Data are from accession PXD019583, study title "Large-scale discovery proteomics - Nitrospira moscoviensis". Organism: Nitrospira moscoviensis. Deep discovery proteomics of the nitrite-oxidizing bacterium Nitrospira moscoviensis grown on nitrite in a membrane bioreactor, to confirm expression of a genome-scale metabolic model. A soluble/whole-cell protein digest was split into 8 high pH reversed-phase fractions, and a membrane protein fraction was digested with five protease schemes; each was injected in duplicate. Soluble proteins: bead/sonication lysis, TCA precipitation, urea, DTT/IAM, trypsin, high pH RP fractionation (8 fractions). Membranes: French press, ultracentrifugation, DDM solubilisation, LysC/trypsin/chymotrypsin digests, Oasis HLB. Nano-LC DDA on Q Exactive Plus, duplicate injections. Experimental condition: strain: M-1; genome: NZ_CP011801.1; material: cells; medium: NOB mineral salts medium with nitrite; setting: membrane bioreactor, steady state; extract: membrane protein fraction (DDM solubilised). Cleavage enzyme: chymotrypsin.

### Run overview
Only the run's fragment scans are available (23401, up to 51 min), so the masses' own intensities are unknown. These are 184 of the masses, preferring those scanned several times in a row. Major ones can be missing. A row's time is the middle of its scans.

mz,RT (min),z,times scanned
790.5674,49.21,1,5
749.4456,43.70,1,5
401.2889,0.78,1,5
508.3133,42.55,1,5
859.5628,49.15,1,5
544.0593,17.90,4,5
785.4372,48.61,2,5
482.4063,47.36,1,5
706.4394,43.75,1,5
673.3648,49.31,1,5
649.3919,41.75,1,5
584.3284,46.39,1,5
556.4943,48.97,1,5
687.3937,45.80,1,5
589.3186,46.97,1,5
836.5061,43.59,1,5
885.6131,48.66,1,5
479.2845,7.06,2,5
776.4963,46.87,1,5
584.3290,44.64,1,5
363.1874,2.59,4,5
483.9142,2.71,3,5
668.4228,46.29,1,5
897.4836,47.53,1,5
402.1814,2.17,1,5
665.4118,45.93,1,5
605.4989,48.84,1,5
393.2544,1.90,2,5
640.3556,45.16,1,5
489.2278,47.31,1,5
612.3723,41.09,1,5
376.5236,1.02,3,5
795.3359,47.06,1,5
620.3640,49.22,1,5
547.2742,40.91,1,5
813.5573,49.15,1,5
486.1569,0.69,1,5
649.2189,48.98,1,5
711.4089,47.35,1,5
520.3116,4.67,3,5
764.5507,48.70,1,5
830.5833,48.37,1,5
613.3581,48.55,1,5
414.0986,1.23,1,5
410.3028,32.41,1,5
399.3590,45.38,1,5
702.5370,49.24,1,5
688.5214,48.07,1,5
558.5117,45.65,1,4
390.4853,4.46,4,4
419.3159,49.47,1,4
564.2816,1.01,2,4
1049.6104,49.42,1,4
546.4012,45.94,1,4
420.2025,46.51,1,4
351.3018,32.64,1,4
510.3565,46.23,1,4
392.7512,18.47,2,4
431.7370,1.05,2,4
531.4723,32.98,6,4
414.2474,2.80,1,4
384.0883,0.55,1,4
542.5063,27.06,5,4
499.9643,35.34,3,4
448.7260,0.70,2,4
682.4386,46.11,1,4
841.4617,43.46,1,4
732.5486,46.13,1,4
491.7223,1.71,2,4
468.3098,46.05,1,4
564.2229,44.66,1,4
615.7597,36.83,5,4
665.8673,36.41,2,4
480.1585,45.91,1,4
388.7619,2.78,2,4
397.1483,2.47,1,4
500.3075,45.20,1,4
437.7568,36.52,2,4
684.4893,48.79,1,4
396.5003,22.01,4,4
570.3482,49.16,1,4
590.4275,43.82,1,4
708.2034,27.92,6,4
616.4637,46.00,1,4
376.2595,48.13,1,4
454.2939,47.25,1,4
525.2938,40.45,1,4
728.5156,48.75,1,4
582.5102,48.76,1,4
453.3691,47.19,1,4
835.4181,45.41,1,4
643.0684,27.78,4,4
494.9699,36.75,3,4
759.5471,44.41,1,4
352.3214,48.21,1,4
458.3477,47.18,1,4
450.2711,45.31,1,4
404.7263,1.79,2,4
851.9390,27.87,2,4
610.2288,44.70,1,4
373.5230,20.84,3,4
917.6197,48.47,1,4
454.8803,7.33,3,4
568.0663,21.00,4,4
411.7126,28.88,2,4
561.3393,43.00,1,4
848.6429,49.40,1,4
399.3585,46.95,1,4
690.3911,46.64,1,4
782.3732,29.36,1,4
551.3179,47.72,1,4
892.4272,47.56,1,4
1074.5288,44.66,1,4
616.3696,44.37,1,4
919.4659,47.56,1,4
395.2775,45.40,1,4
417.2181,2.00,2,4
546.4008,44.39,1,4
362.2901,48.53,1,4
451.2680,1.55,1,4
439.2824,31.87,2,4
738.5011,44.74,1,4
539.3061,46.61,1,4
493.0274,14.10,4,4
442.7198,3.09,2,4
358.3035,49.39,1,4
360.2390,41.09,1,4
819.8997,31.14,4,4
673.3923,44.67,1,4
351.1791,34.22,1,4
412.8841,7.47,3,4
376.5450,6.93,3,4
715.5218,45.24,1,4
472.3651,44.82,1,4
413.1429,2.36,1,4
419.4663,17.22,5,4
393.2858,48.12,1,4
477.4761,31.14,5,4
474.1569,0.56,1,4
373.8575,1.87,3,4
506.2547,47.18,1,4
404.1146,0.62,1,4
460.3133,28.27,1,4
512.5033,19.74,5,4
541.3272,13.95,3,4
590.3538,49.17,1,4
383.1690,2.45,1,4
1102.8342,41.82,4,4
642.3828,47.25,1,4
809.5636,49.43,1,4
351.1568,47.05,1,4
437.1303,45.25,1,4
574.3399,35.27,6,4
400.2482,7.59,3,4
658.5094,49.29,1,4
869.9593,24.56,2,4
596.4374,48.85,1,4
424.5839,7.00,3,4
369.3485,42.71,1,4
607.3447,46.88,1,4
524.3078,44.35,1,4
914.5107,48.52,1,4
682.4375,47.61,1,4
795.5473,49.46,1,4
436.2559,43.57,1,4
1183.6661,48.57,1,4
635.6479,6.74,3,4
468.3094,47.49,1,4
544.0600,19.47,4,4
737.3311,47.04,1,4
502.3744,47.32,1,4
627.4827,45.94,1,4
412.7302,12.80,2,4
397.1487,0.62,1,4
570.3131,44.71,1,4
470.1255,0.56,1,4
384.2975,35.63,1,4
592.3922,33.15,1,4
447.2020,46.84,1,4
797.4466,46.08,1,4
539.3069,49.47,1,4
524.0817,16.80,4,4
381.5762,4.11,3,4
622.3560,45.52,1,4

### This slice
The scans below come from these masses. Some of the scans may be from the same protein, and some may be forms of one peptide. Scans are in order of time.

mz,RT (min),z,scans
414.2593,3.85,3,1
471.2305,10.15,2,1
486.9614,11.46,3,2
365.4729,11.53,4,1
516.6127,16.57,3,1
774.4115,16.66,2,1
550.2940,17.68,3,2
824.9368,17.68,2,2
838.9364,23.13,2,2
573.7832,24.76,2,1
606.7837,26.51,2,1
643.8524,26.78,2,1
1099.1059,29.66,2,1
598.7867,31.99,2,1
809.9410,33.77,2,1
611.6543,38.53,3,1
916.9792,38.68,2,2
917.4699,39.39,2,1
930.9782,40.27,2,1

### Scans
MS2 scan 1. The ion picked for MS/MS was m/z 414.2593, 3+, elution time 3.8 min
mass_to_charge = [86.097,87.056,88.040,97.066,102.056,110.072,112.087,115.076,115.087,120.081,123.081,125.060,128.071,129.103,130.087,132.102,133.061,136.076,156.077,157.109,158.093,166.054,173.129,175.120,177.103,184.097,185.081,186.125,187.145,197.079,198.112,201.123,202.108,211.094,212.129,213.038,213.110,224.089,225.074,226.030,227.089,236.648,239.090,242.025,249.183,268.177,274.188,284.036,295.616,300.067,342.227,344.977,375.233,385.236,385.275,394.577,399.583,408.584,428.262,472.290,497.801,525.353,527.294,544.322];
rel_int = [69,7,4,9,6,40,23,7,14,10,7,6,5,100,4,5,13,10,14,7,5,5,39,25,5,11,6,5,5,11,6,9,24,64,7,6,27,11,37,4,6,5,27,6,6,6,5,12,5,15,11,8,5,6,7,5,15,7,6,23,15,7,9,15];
Best match: TKRGIGRPTVR (strong)
Ion assignments:
86.10,Imm-L/I
175.12,y1+
112.09,Imm-R-NH3
472.29,y4+
497.80,y9-NH3++
408.58,precursor-NH3+++
157.11,y1-H2O+
428.26,y8++
158.09,y1-NH3+
375.23,y3+
236.65,y4++
274.19,y2+

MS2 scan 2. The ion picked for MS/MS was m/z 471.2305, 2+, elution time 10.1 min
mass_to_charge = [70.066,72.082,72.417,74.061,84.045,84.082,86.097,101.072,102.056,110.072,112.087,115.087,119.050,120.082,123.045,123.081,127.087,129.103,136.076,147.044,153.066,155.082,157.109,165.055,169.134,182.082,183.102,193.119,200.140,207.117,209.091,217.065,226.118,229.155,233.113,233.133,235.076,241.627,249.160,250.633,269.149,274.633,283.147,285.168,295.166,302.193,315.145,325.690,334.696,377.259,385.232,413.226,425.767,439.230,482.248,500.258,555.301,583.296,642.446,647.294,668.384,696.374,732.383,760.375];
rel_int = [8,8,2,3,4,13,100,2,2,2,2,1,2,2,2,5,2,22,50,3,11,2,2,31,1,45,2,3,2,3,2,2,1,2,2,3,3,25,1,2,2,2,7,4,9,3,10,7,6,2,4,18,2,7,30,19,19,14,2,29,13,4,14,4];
Best match: RGAQSM(+15.99)LY (strong)
Ion assignments:
86.10,Imm-L/I
136.08,Imm-Y
182.08,y1+
482.25,b5-H2O+
647.29,b6+
241.63,b5-H2O++
500.26,b5+
413.23,b4+
583.30,b6-CH4SO+
732.38,a7+
315.15,b6-H2O++
295.17,y2+
439.23,precursor-CH4SO++
84.05,Imm-Q-NH3
760.38,b7+
285.17,b3+
385.23,a4+
235.08,internal SM(+15.99)
207.12,b4++
250.63,b5++
101.07,Imm-Q
217.07,internal SM(+15.99)-H2O
112.09,Imm-R-NH3

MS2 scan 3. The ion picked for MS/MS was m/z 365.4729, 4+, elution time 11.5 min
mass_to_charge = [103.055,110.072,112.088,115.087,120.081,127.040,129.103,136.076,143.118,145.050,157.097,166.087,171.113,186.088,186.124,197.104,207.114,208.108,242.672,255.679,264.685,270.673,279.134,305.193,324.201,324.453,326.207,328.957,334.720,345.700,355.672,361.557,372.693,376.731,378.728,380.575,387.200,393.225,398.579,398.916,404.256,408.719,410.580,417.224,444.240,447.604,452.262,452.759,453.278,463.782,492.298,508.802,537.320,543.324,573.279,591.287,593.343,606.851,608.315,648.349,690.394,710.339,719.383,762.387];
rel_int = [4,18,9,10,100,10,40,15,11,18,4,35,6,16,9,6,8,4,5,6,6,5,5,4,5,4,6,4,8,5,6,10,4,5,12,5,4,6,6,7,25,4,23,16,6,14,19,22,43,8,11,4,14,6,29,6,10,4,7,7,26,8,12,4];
Against scan 1, the neutral mass is about 218.11 Da heavier. Moved by the same mass, divided by the ion's charge: scan 1's y1+ to 393.23 (y3+ here), y2+ to 492.30 (y4+ here), y3+ to 593.34 (y5+ here), y4+ to 690.39 (y6+ here), y4++ to 345.70 (y6++ here).
Best match: TKRGIGRPTVRAF (very strong)
Ion assignments:
120.08,Imm-F
453.28,y12+++
166.09,y1+
690.39,y6+
410.58,y11+++
452.26,y8++
537.32,y10++
143.12,internal GI-CO
492.30,y4+
593.34,y5+
186.12,b5+++
112.09,Imm-R-NH3
393.23,y3+
171.11,internal GI
376.73,b7-NH3++
345.70,y6++
606.85,y11-NH3++
508.80,y9++

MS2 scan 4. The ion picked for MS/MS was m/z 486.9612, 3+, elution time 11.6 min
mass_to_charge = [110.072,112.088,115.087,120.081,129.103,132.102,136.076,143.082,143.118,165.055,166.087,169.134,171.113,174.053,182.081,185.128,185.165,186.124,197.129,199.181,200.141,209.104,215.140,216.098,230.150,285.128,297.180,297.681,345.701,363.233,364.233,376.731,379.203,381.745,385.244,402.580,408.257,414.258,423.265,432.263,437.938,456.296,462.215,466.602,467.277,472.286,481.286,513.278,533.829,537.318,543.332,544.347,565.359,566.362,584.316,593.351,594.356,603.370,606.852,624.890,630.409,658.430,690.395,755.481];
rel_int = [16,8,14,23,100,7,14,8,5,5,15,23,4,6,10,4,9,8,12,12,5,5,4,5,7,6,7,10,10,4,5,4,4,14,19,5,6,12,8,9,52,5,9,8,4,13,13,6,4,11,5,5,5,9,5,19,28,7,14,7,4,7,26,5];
The same neutral mass as scan 3, at another charge and at about the same time. Shared peaks include scan 3's y1+, y6+, y6++ and y10++.
Best match: TKRGIGRPTVRAF (very strong)
Ion assignments:
690.40,y6+
120.08,Imm-F
385.24,b7++
166.09,y1+
606.85,y11-NH3++
481.29,precursor-NH3+++
537.32,y10++
345.70,y6++
112.09,Imm-R-NH3
230.15,b2+
603.37,b11-NH3++
533.83,b10++
376.73,b7-NH3++

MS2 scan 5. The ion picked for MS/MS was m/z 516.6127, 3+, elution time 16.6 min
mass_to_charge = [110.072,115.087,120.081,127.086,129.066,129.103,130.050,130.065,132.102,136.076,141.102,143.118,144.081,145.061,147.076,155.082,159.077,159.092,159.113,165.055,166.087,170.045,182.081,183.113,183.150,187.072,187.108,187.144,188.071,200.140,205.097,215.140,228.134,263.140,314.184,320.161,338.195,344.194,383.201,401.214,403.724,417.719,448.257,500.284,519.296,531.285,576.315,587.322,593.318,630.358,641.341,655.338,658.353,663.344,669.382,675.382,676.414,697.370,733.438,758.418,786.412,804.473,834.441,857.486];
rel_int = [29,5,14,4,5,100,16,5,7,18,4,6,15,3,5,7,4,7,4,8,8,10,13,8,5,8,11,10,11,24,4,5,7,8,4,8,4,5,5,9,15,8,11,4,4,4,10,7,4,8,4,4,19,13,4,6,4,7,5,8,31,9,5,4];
Best match: TLRESAQVSGAKGPF (very strong)
Ion assignments:
786.41,b7+
658.35,b6+
120.08,Imm-F
663.34,y7+
448.26,y4+
576.32,y6+
187.14,a2+
263.14,y2+
758.42,a7+
630.36,a6+
166.09,y1+
320.16,y3+
587.32,b5+
344.19,internal SGAK
215.14,b2+
500.28,b4+
314.18,internal GAKG
519.30,y5+

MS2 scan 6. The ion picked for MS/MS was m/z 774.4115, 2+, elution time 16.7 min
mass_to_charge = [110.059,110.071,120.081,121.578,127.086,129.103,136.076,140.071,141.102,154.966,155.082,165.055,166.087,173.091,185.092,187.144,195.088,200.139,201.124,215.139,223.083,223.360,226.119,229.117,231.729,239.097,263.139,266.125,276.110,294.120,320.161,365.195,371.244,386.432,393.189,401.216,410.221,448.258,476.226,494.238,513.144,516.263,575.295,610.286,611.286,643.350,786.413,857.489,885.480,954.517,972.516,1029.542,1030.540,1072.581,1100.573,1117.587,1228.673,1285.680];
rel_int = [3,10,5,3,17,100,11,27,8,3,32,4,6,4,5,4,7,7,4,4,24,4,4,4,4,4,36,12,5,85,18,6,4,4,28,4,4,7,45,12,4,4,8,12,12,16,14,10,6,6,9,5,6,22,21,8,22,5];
Same neutral mass as scan 5, in a different charge state and at about the same time. Recurring here: that scan's b2+, b7+, y1+, y2+, y3+ and y4+.
Best match: TLRESAQVSGAKGPF (very strong)
Ion assignments:
263.14,y2+
1072.58,a11+
1228.67,b12+
1100.57,b11+
320.16,y3+
643.35,b13++
786.41,b7+
857.49,a8+
972.52,b9+
448.26,y4+
885.48,b8+
166.09,y1+
1030.54,y11-H2O+
954.52,b9-H2O+
1029.54,b10+
120.08,Imm-F
1285.68,b13+
516.26,y11-NH3++
215.14,b2+
371.24,b3+
187.14,a2+

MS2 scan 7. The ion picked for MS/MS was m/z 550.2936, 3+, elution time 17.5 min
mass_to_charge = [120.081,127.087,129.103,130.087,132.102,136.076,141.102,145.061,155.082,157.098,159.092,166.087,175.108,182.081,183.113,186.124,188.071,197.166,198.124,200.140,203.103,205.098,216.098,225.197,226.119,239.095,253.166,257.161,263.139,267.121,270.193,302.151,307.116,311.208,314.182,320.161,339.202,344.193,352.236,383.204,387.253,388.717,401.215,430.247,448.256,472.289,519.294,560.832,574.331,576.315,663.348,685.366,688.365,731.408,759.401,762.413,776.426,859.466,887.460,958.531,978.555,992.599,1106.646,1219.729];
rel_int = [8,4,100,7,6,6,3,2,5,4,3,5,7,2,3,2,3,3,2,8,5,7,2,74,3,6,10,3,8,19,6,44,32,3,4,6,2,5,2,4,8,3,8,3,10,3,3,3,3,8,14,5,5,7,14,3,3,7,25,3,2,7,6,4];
Compared with scan 5, this peptide measures about 101.04 Da heavier. Shared peaks include that scan's y1+, y2+, y3+, y4+, y5+, y6+ and y7+. Shifted by that mass: that scan's b5+ to 688.37 (b6+ here), b6+ to 759.40 (b7+ here), b7+ to 887.46 (b8+ here).
Best match: TTLRESAQVSGAKGPF (very strong)
Ion assignments:
302.15,y3-H2O+
887.46,b8+
759.40,b7+
663.35,y7+
448.26,y4+
263.14,y2+
120.08,Imm-F
576.32,y6+
731.41,a7+
175.11,a2+
859.47,a8+
320.16,y3+
344.19,internal SGAK
688.37,b6+
203.10,b2+
166.09,y1+
314.18,internal GAKG
762.41,y8+
430.25,y4-H2O+
519.29,y5+
257.16,internal GAK
472.29,b4+
216.10,internal SGA

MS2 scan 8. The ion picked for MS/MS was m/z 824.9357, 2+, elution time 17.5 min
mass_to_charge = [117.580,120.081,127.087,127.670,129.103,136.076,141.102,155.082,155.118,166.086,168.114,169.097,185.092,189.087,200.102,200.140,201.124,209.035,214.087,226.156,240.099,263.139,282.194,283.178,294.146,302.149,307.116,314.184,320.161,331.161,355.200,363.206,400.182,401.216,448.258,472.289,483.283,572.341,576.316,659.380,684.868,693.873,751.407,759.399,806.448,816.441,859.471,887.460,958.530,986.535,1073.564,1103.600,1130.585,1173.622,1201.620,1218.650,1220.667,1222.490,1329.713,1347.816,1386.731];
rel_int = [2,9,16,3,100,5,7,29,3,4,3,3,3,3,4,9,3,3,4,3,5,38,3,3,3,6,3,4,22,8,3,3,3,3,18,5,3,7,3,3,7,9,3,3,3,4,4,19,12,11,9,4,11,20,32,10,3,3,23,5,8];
Same neutral mass as scan 7, in a different charge state and at about the same time. Recurring here: scan 7's b4+, b7+, b8+, y1+, y2+, y3+, y4+ and y6+.
Best match: TTLRESAQVSGAKGPF (very strong)
Ion assignments:
263.14,y2+
1201.62,b12+
155.08,internal GP
1329.71,b13+
320.16,y3+
1173.62,a12+
887.46,b8+
448.26,y4+
127.09,internal GP-CO
958.53,a9+
986.54,b9+
1130.59,b11+
200.14,internal AK
1073.56,b10+
693.87,b14++
120.08,Imm-F
1386.73,b14+
684.87,b14-H2O++
302.15,y3-H2O+
472.29,b4+
314.18,internal GAKG
859.47,a8+
200.10,internal AQ
166.09,y1+
185.09,b2-H2O+
576.32,y6+
759.40,b7+
283.18,internal KGP

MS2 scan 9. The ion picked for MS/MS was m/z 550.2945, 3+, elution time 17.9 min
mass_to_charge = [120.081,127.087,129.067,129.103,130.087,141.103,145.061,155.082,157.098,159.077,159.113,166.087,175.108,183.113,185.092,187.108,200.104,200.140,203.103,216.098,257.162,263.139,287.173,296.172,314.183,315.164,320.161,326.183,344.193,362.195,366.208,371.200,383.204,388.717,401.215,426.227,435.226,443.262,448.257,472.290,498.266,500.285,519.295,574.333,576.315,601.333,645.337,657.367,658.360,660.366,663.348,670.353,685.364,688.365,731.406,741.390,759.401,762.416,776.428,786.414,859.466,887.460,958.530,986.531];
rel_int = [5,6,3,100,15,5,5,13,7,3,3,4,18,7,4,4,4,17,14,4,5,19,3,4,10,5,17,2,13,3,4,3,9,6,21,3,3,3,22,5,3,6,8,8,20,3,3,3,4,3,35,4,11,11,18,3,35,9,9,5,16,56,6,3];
Same precursor as scan 7 and at about the same time. The peaks in common include scan 7's y1+, y2+, y3+, y4+, y5+, y6+, y7+ and y8+.
Best match: TTLRESAQVSGAKGPF (very strong)
Ion assignments:
887.46,b8+
663.35,y7+
759.40,b7+
448.26,y4+
576.32,y6+
263.14,y2+
731.41,a7+
175.11,a2+
200.14,internal AK
320.16,y3+
859.47,a8+
203.10,b2+
344.19,internal SGAK
155.08,internal GP
688.37,b6+
685.36,b14-NH3++
314.18,internal GAKG
762.42,y8+
519.30,y5+
127.09,internal GP-CO
500.29,internal TLRE
958.53,a9+
145.06,internal SG
120.08,Imm-F
257.16,internal GAK
472.29,b4+
185.09,b2-H2O+
200.10,internal AQ
187.11,internal VS
670.35,b6-H2O+
216.10,internal SGA
166.09,y1+
435.23,b8-H2O++
741.39,b7-H2O+
159.08,internal SA
660.37,a6+
371.20,b7-H2O++
986.53,b9+
645.34,y7-H2O+
601.33,b5+
159.11,internal VS-CO
129.07,internal GA

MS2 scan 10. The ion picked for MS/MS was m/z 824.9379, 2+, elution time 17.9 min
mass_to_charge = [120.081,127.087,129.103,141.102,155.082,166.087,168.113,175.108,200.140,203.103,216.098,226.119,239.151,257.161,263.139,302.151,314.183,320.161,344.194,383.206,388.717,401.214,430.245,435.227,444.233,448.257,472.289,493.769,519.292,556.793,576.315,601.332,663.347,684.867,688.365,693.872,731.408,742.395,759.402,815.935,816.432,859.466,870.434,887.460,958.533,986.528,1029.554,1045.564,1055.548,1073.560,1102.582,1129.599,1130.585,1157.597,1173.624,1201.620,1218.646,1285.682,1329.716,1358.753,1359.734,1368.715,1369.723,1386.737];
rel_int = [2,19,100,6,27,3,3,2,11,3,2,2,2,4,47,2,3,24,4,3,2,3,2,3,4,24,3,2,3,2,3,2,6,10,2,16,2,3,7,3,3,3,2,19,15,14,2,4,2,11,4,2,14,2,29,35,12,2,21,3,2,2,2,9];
The same neutral mass as scan 9, at another charge and at about the same time. The peaks in common include that scan's b9+, y1+, y2+, y3+, y4+, y5+, y6+ and y7+.
Best match: TTLRESAQVSGAKGPF (very strong)
Ion assignments:
263.14,y2+
1201.62,b12+
1173.62,a12+
155.08,internal GP
320.16,y3+
448.26,y4+
1329.72,b13+
127.09,internal GP-CO
887.46,b8+
693.87,b14++
958.53,a9+
1130.59,b11+
986.53,b9+
200.14,internal AK
1073.56,b10+
684.87,b14-H2O++
1386.74,b14+
759.40,b7+
663.35,y7+
344.19,internal SGAK
1102.58,a11+
444.23,b8++
257.16,internal GAK
1045.56,a10+
859.47,a8+
314.18,internal GAKG
166.09,y1+
472.29,b4+
203.10,b2+
576.32,y6+
742.40,b15++
816.43,precursor-NH3++
519.29,y5+
435.23,b8-H2O++
815.94,precursor-H2O++
120.08,Imm-F
601.33,b5+
175.11,a2+
1055.55,b10-H2O+
216.10,internal SGA
430.25,y4-H2O+
1369.72,b14-H2O+ 13C
493.77,b9++
688.37,b6+
1368.72,b14-H2O+
731.41,a7+
870.43,b8-NH3+
556.79,b11-H2O++
302.15,y3-H2O+

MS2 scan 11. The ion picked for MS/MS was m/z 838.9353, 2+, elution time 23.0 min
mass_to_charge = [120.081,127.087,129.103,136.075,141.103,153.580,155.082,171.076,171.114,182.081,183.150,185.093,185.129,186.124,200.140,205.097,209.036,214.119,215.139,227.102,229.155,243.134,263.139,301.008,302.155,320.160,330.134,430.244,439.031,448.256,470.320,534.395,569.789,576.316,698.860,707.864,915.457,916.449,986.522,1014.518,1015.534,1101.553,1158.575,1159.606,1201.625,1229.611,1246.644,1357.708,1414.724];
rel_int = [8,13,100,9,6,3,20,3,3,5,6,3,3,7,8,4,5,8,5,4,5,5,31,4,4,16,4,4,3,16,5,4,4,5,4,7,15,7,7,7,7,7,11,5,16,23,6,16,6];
Best match: unknown

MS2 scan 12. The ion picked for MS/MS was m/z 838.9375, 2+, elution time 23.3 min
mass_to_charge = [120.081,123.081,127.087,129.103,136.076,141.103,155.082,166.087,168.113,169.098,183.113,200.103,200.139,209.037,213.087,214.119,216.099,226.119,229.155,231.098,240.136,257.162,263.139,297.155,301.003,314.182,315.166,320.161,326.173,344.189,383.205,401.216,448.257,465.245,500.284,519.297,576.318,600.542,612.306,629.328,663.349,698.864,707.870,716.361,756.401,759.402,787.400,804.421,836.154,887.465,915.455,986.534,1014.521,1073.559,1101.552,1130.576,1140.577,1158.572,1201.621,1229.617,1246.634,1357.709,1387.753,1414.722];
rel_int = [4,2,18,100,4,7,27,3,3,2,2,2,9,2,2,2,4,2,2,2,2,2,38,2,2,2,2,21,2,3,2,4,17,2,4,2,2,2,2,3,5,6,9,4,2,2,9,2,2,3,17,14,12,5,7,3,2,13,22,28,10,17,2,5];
Compared with scan 9, the neutral mass is about 28.00 Da heavier. The peaks in common include that scan's y1+, y2+, y3+, y4+, y5+, y6+ and y7+. Shifted by that mass: that scan's b2+ to 231.10, b4+ to 500.28, b5+ to 629.33, b6+ to 716.36, b7+ to 787.40.
Best match: (+27.99)-TTLRESAQVSGAKGPF (moderate)
Ion assignments:
263.14,y2+
1229.62,b12+
155.08,internal GP
1201.62,a12+
320.16,y3+
127.09,internal GP-CO
448.26,y4+
1357.71,b13+
915.46,b8+
986.53,a9+
1158.57,b11+
1014.52,b9+
200.14,internal AK
707.87,b14++
787.40,b7+
1101.55,b10+
698.86,b14-H2O++
1414.72,b14+
663.35,y7+
1073.56,a10+
500.28,b4+
716.36,b6+
216.10,internal SGA
120.08,Imm-F
887.47,a8+
1130.58,a11+
629.33,b5+
166.09,y1+
612.31,b5-NH3+
200.10,internal AQ
759.40,a7+
519.30,y5+
314.18,internal GAKG
756.40,b15++
257.16,internal GAK
315.17,internal QVS
576.32,y6+
213.09,b2-H2O+
231.10,b2+
297.16,internal QVS-H2O
1140.58,b11-H2O+
326.17,b3-H2O+

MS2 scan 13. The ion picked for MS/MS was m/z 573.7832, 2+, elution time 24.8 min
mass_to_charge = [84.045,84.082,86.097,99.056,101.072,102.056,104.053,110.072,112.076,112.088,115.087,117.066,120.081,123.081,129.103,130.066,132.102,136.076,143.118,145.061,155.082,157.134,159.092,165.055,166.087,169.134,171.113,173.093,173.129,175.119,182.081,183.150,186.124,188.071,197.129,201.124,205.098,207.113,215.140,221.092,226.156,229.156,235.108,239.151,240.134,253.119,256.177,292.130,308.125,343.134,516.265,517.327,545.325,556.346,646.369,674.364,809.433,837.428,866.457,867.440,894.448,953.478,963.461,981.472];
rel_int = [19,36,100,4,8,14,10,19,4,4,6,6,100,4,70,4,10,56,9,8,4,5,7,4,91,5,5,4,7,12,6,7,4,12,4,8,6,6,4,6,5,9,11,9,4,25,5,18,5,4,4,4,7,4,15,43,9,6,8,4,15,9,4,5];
Best match: VRAFAEYGSF (very strong)
Ion assignments:
120.08,Imm-F
166.09,y1+
136.08,Imm-Y
674.36,b6+
253.12,y2+
84.05,Imm-E-H2O
292.13,y3-H2O+
646.37,a6+
894.45,b8+
102.06,Imm-E
235.11,y2-H2O+
809.43,a7+
239.15,b2-NH3+
866.46,a8+
145.06,internal GS
545.33,b5+
221.09,internal YG
837.43,b7+
117.07,internal GS-CO
981.47,b9+
256.18,b2+
308.13,internal YGS
517.33,a5+
112.09,Imm-R-NH3

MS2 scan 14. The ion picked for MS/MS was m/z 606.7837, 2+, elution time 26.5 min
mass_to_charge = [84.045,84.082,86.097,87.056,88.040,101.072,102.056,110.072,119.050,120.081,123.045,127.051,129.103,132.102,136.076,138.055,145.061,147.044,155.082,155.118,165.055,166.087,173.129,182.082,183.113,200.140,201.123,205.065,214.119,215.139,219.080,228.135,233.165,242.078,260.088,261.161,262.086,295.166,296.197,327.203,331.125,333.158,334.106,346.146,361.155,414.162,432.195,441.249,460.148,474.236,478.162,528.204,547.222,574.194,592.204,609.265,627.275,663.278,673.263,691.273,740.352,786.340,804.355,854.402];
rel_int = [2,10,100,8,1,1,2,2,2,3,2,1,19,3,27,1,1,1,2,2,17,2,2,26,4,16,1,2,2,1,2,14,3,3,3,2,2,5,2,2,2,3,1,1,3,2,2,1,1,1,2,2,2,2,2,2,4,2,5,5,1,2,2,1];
Best match: GSDAM(+15.99)GGVINIY (very strong)
Ion assignments:
86.10,Imm-L/I
136.08,Imm-Y
182.08,y1+
200.14,internal IN-CO
228.14,internal IN
87.06,Imm-N
673.26,b8-H2O+
295.17,y2+
691.27,b8+
627.28,b8-CH4SO+
260.09,b3+
361.16,internal M(+15.99)GGV
242.08,b3-H2O+
214.12,internal GGV
414.16,b5-CH4SO+
478.16,b5+
331.13,b4+
663.28,a8+
262.09,internal M(+15.99)GG
528.20,b7-CH4SO+
804.36,b9+
327.20,internal VIN
219.08,internal AM(+15.99)
205.07,internal M(+15.99)G
592.20,b7+
786.34,b9-H2O+
574.19,b7-H2O+
145.06,b2+
460.15,b5-H2O+
88.04,Imm-D
127.05,b2-H2O+
334.11,internal DAM(+15.99)
854.40,b10-CH4SO+

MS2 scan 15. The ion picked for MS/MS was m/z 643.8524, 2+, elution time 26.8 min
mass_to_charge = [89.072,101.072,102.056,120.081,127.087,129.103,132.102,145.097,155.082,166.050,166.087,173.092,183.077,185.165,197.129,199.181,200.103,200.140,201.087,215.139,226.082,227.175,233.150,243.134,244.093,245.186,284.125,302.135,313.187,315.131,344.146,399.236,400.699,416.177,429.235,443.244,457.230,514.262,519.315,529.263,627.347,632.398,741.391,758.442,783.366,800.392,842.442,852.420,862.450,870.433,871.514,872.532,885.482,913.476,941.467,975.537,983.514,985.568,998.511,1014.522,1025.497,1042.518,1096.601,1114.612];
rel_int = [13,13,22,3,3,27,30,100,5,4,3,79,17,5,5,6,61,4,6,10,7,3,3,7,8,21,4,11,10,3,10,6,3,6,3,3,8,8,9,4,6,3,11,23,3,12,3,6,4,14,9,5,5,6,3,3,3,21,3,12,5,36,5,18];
Best match: TAENIDRIEIL (very strong)
Ion assignments:
145.10,a2+
173.09,b2+
1042.52,b9+
132.10,y1+
758.44,y6+
102.06,Imm-E
245.19,y2+
985.57,y8+
1114.61,y9+
183.08,internal AE-H2O
1014.52,a9+
800.39,b7+
302.14,b3+
215.14,internal IE-CO
244.09,internal EN
514.26,internal DRIE
226.08,internal EN-H2O
243.13,internal IE
399.24,internal RIE
913.48,b8+
201.09,internal AE
416.18,b4+
1025.50,b9-NH3+
155.08,b2-H2O+
1096.60,y9-H2O+
885.48,a8+
529.26,b5+
284.13,b3-H2O+
783.37,b7-NH3+
400.70,b7++
315.13,internal AEN
227.18,y2-H2O+

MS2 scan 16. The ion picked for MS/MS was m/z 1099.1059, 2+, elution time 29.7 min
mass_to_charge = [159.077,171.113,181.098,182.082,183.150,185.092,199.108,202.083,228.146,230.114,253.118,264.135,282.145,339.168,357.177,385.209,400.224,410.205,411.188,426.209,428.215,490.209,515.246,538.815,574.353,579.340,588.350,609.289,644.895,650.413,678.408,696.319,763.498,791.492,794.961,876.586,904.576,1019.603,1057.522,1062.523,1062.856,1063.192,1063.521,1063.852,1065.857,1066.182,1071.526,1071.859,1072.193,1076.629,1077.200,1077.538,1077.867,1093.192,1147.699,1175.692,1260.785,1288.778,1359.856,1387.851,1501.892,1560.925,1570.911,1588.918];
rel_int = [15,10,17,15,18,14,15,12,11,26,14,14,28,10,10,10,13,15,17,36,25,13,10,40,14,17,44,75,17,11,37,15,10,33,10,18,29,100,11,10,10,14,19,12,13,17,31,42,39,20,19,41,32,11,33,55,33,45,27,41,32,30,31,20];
Best match: ARHTLVLIDGVIVNSPTTGAY (very strong)
Ion assignments:
1019.60,b9+
609.29,y6+
1175.69,b11+
1288.78,b12+
588.35,b11++
1387.85,b13+
538.82,b10++
678.41,b6+
791.49,b7+
1260.79,a12+
1147.70,a11+
1501.89,b14+
1570.91,b15-H2O+
1560.93,a15+
904.58,b8+
1359.86,a13+
230.11,internal TGA
428.22,internal PTTGA
1588.92,b15+
1076.63,b10+
876.59,a8+
181.10,internal PT-H2O
579.34,b5+
644.90,b12++
411.19,y4+
182.08,y1+
199.11,internal PT
696.32,y7+
159.08,internal TG
253.12,y2+
185.09,internal SP
202.08,internal NS
228.15,b2+
650.41,a6+
357.18,internal PTTG
763.50,a7+
171.11,internal PT-CO
794.96,b15++
385.21,internal IDGV

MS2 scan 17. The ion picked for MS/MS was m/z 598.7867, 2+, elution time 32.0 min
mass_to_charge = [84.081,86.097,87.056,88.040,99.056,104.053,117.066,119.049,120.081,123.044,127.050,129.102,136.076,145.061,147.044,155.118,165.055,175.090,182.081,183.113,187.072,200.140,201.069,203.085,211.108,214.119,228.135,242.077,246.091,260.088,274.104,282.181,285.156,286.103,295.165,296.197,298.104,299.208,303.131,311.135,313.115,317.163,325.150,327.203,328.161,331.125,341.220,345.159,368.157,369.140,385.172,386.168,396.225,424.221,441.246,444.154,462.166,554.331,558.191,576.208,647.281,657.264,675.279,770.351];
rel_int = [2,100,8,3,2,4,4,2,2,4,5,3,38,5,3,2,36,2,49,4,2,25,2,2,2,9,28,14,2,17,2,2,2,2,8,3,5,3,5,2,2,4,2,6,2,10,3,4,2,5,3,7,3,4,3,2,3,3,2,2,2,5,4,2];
Against scan 14, this peptide measures about 15.99 Da lighter. Shared peaks include that scan's b2+, b3+, b4+, y1+ and y2+. Shifted by that mass: scan 14's b5+ to 462.17, b7+ to 576.21, b8+ to 675.28.
Best match: GSDAMGGVINIY (very strong)
Ion assignments:
86.10,Imm-L/I
182.08,y1+
136.08,Imm-Y
228.14,internal IN
200.14,internal IN-CO
260.09,b3+
242.08,b3-H2O+
331.13,b4+
214.12,internal GGV
87.06,Imm-N
295.17,y2+
327.20,internal VIN
145.06,b2+
303.13,a4+
657.26,b8-H2O+
127.05,b2-H2O+
104.05,Imm-M
345.16,internal MGGV
675.28,b8+
117.07,a2+
341.22,internal INI
462.17,b5+
88.04,Imm-D
175.09,internal AM-CO
246.09,internal MGG
313.12,b4-H2O+
274.10,internal SDA
187.07,internal DA
576.21,b7+
203.09,internal AM
444.15,b5-H2O+
647.28,a8+
770.35,b9-H2O+

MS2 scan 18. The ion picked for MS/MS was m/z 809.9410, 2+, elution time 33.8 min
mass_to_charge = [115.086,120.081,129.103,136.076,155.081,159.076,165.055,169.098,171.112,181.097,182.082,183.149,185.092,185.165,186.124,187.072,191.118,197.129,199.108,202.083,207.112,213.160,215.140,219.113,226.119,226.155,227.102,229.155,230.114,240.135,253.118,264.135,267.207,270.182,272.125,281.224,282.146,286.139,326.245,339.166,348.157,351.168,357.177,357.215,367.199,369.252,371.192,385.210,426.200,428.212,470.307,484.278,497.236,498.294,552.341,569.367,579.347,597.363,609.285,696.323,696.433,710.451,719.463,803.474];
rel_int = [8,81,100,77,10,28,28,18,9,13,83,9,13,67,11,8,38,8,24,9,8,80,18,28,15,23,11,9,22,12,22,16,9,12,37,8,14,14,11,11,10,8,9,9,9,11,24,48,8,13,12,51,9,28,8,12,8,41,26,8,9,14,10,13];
Relative to scan 16, this peptide measures about 578.33 Da lighter. Recurring here: scan 16's y1+, y2+, y6+ and y7+. Shifted by that mass: scan 16's b7+ to 213.16 (b2+ here), b8+ to 326.25 (b3+ here), b10+ to 498.29 (b5+ here), b11+ to 597.36 (b6+ here), b12+ to 710.45 (b7+ here).
Best match: VLIDGVIVNSPTTGAY (very strong)
Ion assignments:
182.08,y1+
213.16,b2+
136.08,Imm-Y
185.17,a2+
385.21,internal IDGV
597.36,b6+
272.13,internal DGV
498.29,b5+
609.29,y6+
253.12,y2+
230.11,internal TGA
710.45,b7+
286.14,internal IDG
428.21,internal PTTGA
569.37,a6+
270.18,internal GVI
326.25,b3+
369.25,internal GVIV
357.18,internal PTTG
696.32,y7+
579.35,b6-H2O+

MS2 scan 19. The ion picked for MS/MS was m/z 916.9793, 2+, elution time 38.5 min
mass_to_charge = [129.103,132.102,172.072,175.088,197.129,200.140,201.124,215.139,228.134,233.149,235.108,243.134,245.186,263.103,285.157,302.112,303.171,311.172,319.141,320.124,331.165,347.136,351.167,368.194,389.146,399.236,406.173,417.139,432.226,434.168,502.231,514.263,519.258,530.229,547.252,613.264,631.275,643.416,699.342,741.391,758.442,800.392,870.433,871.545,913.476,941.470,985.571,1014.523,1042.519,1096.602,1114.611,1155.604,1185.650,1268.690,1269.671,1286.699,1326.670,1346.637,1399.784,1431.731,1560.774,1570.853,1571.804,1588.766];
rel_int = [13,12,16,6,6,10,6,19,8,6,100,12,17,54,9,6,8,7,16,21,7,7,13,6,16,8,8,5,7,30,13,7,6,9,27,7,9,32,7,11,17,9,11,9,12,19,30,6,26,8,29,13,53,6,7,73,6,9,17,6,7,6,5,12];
Compared with scan 15, the neutral mass is about 546.25 Da heavier. Shared peaks include that scan's y1+, y2+, y6+, y8+ and y9+. Shifted by that mass: that scan's b7+ to 1346.64 (b12+ here), b9+ to 1588.77 (b14+ here).
Best match: DFGNLTAENIDRIEIL (very strong)
Ion assignments:
235.11,a2+
1286.70,y11+
263.10,b2+
1185.65,y10+
643.42,y5+
985.57,y8+
434.17,b4+
1114.61,y9+
547.25,b5+
320.12,b3+
215.14,internal LT
758.44,y6+
245.19,y2+
1399.78,y12+
172.07,internal GN
319.14,internal FGN
1588.77,b14+
243.13,internal IE
132.10,y1+
200.14,internal NL-CO
285.16,internal GNL
1346.64,b12+
631.28,b6-NH3+
530.23,b5-NH3+
228.13,internal NL
1096.60,y9-H2O+
406.17,a4+
399.24,internal RIE
514.26,internal DRIE
1560.77,a14+
432.23,internal FGNL
1269.67,y11-NH3+
197.13,internal LT-H2O
1570.85,y14+
519.26,a5+
1268.69,y11-H2O+
302.11,b3-H2O+
417.14,b4-NH3+

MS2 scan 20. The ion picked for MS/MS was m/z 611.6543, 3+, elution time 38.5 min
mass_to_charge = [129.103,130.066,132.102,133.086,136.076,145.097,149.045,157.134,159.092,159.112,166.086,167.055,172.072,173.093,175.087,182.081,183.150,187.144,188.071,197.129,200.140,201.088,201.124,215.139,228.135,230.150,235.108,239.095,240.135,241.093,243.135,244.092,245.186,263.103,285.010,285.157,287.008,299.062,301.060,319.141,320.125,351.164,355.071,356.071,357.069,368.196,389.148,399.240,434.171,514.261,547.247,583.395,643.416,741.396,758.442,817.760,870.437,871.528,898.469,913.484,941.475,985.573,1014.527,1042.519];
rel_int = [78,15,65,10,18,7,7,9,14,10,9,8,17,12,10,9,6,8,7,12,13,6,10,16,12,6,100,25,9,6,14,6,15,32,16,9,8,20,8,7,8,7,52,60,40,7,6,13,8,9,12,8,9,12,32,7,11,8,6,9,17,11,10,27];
Same neutral mass as scan 19, in a different charge state and at about the same time. Shared peaks include that scan's b3+, b4+, b5+, y1+, y2+, y5+, y6+ and y8+.
Best match: DFGNLTAENIDRIEIL (very strong)
Ion assignments:
235.11,a2+
132.10,y1+
758.44,y6+
263.10,b2+
245.19,y2+
399.24,internal RIE
547.25,b5+
985.57,y8+
514.26,internal DRIE
643.42,y5+
285.16,internal GNL
871.53,y7+
434.17,b4+
320.13,b3+
319.14,internal FGN

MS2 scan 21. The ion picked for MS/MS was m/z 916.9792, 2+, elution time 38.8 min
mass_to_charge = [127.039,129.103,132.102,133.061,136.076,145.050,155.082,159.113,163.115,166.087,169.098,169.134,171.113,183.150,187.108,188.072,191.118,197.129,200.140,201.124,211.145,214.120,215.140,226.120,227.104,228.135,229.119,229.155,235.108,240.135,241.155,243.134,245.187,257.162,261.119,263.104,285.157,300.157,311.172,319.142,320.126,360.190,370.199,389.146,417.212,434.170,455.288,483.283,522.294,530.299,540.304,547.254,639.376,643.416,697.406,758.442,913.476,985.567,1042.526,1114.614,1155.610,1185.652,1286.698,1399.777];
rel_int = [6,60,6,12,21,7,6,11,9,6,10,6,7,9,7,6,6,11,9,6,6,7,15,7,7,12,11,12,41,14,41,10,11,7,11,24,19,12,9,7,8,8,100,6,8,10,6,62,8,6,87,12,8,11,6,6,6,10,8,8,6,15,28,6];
The same precursor as scan 19 and at about the same time. Recurring here: that scan's y2+, y5+, y6+, y8+, y9+, y10+, y11+ and y12+.
Best match: DFGNLTAENIDRIEIL (very strong)
Ion assignments:
235.11,a2+
1286.70,y11+
263.10,b2+
285.16,internal GNL
1185.65,y10+
547.25,b5+
643.42,y5+
245.19,y2+
434.17,b4+
985.57,y8+
1114.61,y9+
320.13,b3+
319.14,internal FGN
758.44,y6+
132.10,y1+
1399.78,y12+

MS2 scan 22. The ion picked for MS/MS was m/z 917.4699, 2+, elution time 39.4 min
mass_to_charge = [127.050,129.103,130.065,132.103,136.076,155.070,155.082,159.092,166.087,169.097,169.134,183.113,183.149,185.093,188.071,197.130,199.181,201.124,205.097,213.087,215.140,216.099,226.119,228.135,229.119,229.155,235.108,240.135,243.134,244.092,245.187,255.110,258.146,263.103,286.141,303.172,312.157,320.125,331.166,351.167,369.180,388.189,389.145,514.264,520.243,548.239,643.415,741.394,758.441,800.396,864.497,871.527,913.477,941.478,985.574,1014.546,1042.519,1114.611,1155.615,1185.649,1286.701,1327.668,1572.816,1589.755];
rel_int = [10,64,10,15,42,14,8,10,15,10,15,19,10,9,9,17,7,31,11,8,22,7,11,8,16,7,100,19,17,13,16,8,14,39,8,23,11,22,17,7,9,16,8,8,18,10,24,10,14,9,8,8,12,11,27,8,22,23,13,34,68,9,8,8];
Relative to scan 19, this peptide measures about 0.98 Da heavier. Recurring here: that scan's y1+, y2+, y5+, y6+, y8+, y9+, y10+ and y11+. Moved by the same mass: scan 19's b5+ to 548.24, b14+ to 1589.76.
Best match: DFGN(+0.98)LTAENIDRIEIL (very strong)
Ion assignments:
235.11,a2+
1286.70,y11+
263.10,b2+
1185.65,y10+
985.57,y8+
643.42,y5+
1114.61,y9+
320.13,b3+
520.24,a5+
245.19,y2+
132.10,y1+
758.44,y6+
548.24,b5+
1589.76,b14+
871.53,y7+
286.14,internal GN(+0.98)L
514.26,internal DRIE

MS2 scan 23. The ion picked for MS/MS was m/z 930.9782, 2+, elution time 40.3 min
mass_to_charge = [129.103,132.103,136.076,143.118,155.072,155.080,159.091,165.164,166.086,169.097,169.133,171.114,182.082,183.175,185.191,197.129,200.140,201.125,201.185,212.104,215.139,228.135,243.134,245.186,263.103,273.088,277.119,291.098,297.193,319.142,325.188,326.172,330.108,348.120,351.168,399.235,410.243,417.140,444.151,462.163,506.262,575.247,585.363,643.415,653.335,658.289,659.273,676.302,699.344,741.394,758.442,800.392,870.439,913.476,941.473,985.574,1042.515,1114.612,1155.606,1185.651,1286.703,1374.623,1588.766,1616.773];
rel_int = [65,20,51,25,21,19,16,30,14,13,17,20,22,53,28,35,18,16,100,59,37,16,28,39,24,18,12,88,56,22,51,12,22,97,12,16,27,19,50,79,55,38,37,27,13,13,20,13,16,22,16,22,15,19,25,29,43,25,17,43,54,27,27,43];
Against scan 19, this peptide measures about 28.00 Da heavier. Shared peaks include that scan's y1+, y2+, y5+, y6+, y8+, y9+, y10+ and y11+. Shifted by that mass: that scan's b2+ to 291.10, b3+ to 348.12, b4+ to 462.16, b5+ to 575.25, b12+ to 1374.62.
Best match: (+27.99)-DFGNLTAENIDRIEIL (strong)
Ion assignments:
348.12,b3+
291.10,b2+
462.16,b4+
1286.70,y11+
444.15,b4-H2O+
1185.65,y10+
1616.77,b14+
245.19,y2+
575.25,b5+
985.57,y8+
1588.77,a14+
643.42,y5+
1374.62,b12+
1114.61,y9+
263.10,a2+
330.11,b3-H2O+
319.14,internal FGN
659.27,b6-NH3+
132.10,y1+
273.09,b2-H2O+
399.24,internal RIE
758.44,y6+
658.29,b6-H2O+
676.30,b6+

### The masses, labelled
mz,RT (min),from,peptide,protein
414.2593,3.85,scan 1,TKRGIGRPTVR,Putative Vitamin B12 transporter BtuB (A0A0K2GBC1)
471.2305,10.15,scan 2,RGAQSM(+15.99)LY,Putative Vitamin B12 transporter BtuB (A0A0K2GBC1)
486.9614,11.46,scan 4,TKRGIGRPTVRAF,Putative Vitamin B12 transporter BtuB (A0A0K2GBC1)
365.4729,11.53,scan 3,TKRGIGRPTVRAF,Putative Vitamin B12 transporter BtuB (A0A0K2GBC1)
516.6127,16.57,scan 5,TLRESAQVSGAKGPF,Putative Vitamin B12 transporter BtuB (A0A0K2GBC1)
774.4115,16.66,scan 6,TLRESAQVSGAKGPF,Putative Vitamin B12 transporter BtuB (A0A0K2GBC1)
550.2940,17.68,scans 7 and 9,TTLRESAQVSGAKGPF,Putative Vitamin B12 transporter BtuB (A0A0K2GBC1)
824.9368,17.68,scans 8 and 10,TTLRESAQVSGAKGPF,Putative Vitamin B12 transporter BtuB (A0A0K2GBC1)
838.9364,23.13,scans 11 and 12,(+27.99)-TTLRESAQVSGAKGPF (uncertain),"Putative Vitamin B12 transporter BtuB (A0A0K2GBC1), if the peptide is right"
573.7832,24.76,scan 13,VRAFAEYGSF,Putative Vitamin B12 transporter BtuB (A0A0K2GBC1)
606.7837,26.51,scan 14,GSDAM(+15.99)GGVINIY,Putative Vitamin B12 transporter BtuB (A0A0K2GBC1)
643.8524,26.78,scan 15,TAENIDRIEIL,Putative Vitamin B12 transporter BtuB (A0A0K2GBC1)
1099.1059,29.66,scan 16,ARHTLVLIDGVIVNSPTTGAY,Putative Vitamin B12 transporter BtuB (A0A0K2GBC1)
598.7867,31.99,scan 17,GSDAMGGVINIY,Putative Vitamin B12 transporter BtuB (A0A0K2GBC1)
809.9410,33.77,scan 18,VLIDGVIVNSPTTGAY,Putative Vitamin B12 transporter BtuB (A0A0K2GBC1)
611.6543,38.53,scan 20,DFGNLTAENIDRIEIL,Putative Vitamin B12 transporter BtuB (A0A0K2GBC1)
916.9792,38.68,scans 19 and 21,DFGNLTAENIDRIEIL,Putative Vitamin B12 transporter BtuB (A0A0K2GBC1)
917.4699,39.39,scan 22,DFGN(+0.98)LTAENIDRIEIL,Putative Vitamin B12 transporter BtuB (A0A0K2GBC1)
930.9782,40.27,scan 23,(+27.99)-DFGNLTAENIDRIEIL,Putative Vitamin B12 transporter BtuB (A0A0K2GBC1)

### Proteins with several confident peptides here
- Scans 1, 2, 3, 4, 5, 6, 7, 8, 9, 10, 13, 14, 15, 16, 17, 18, 19, 20, 21, 22 and 23: 11 peptides of Putative Vitamin B12 transporter BtuB (NITMOv2_1830, A0A0K2GBC1). These scans cover residues 109-200 of its 674 residues. Scan 12 may belong here too.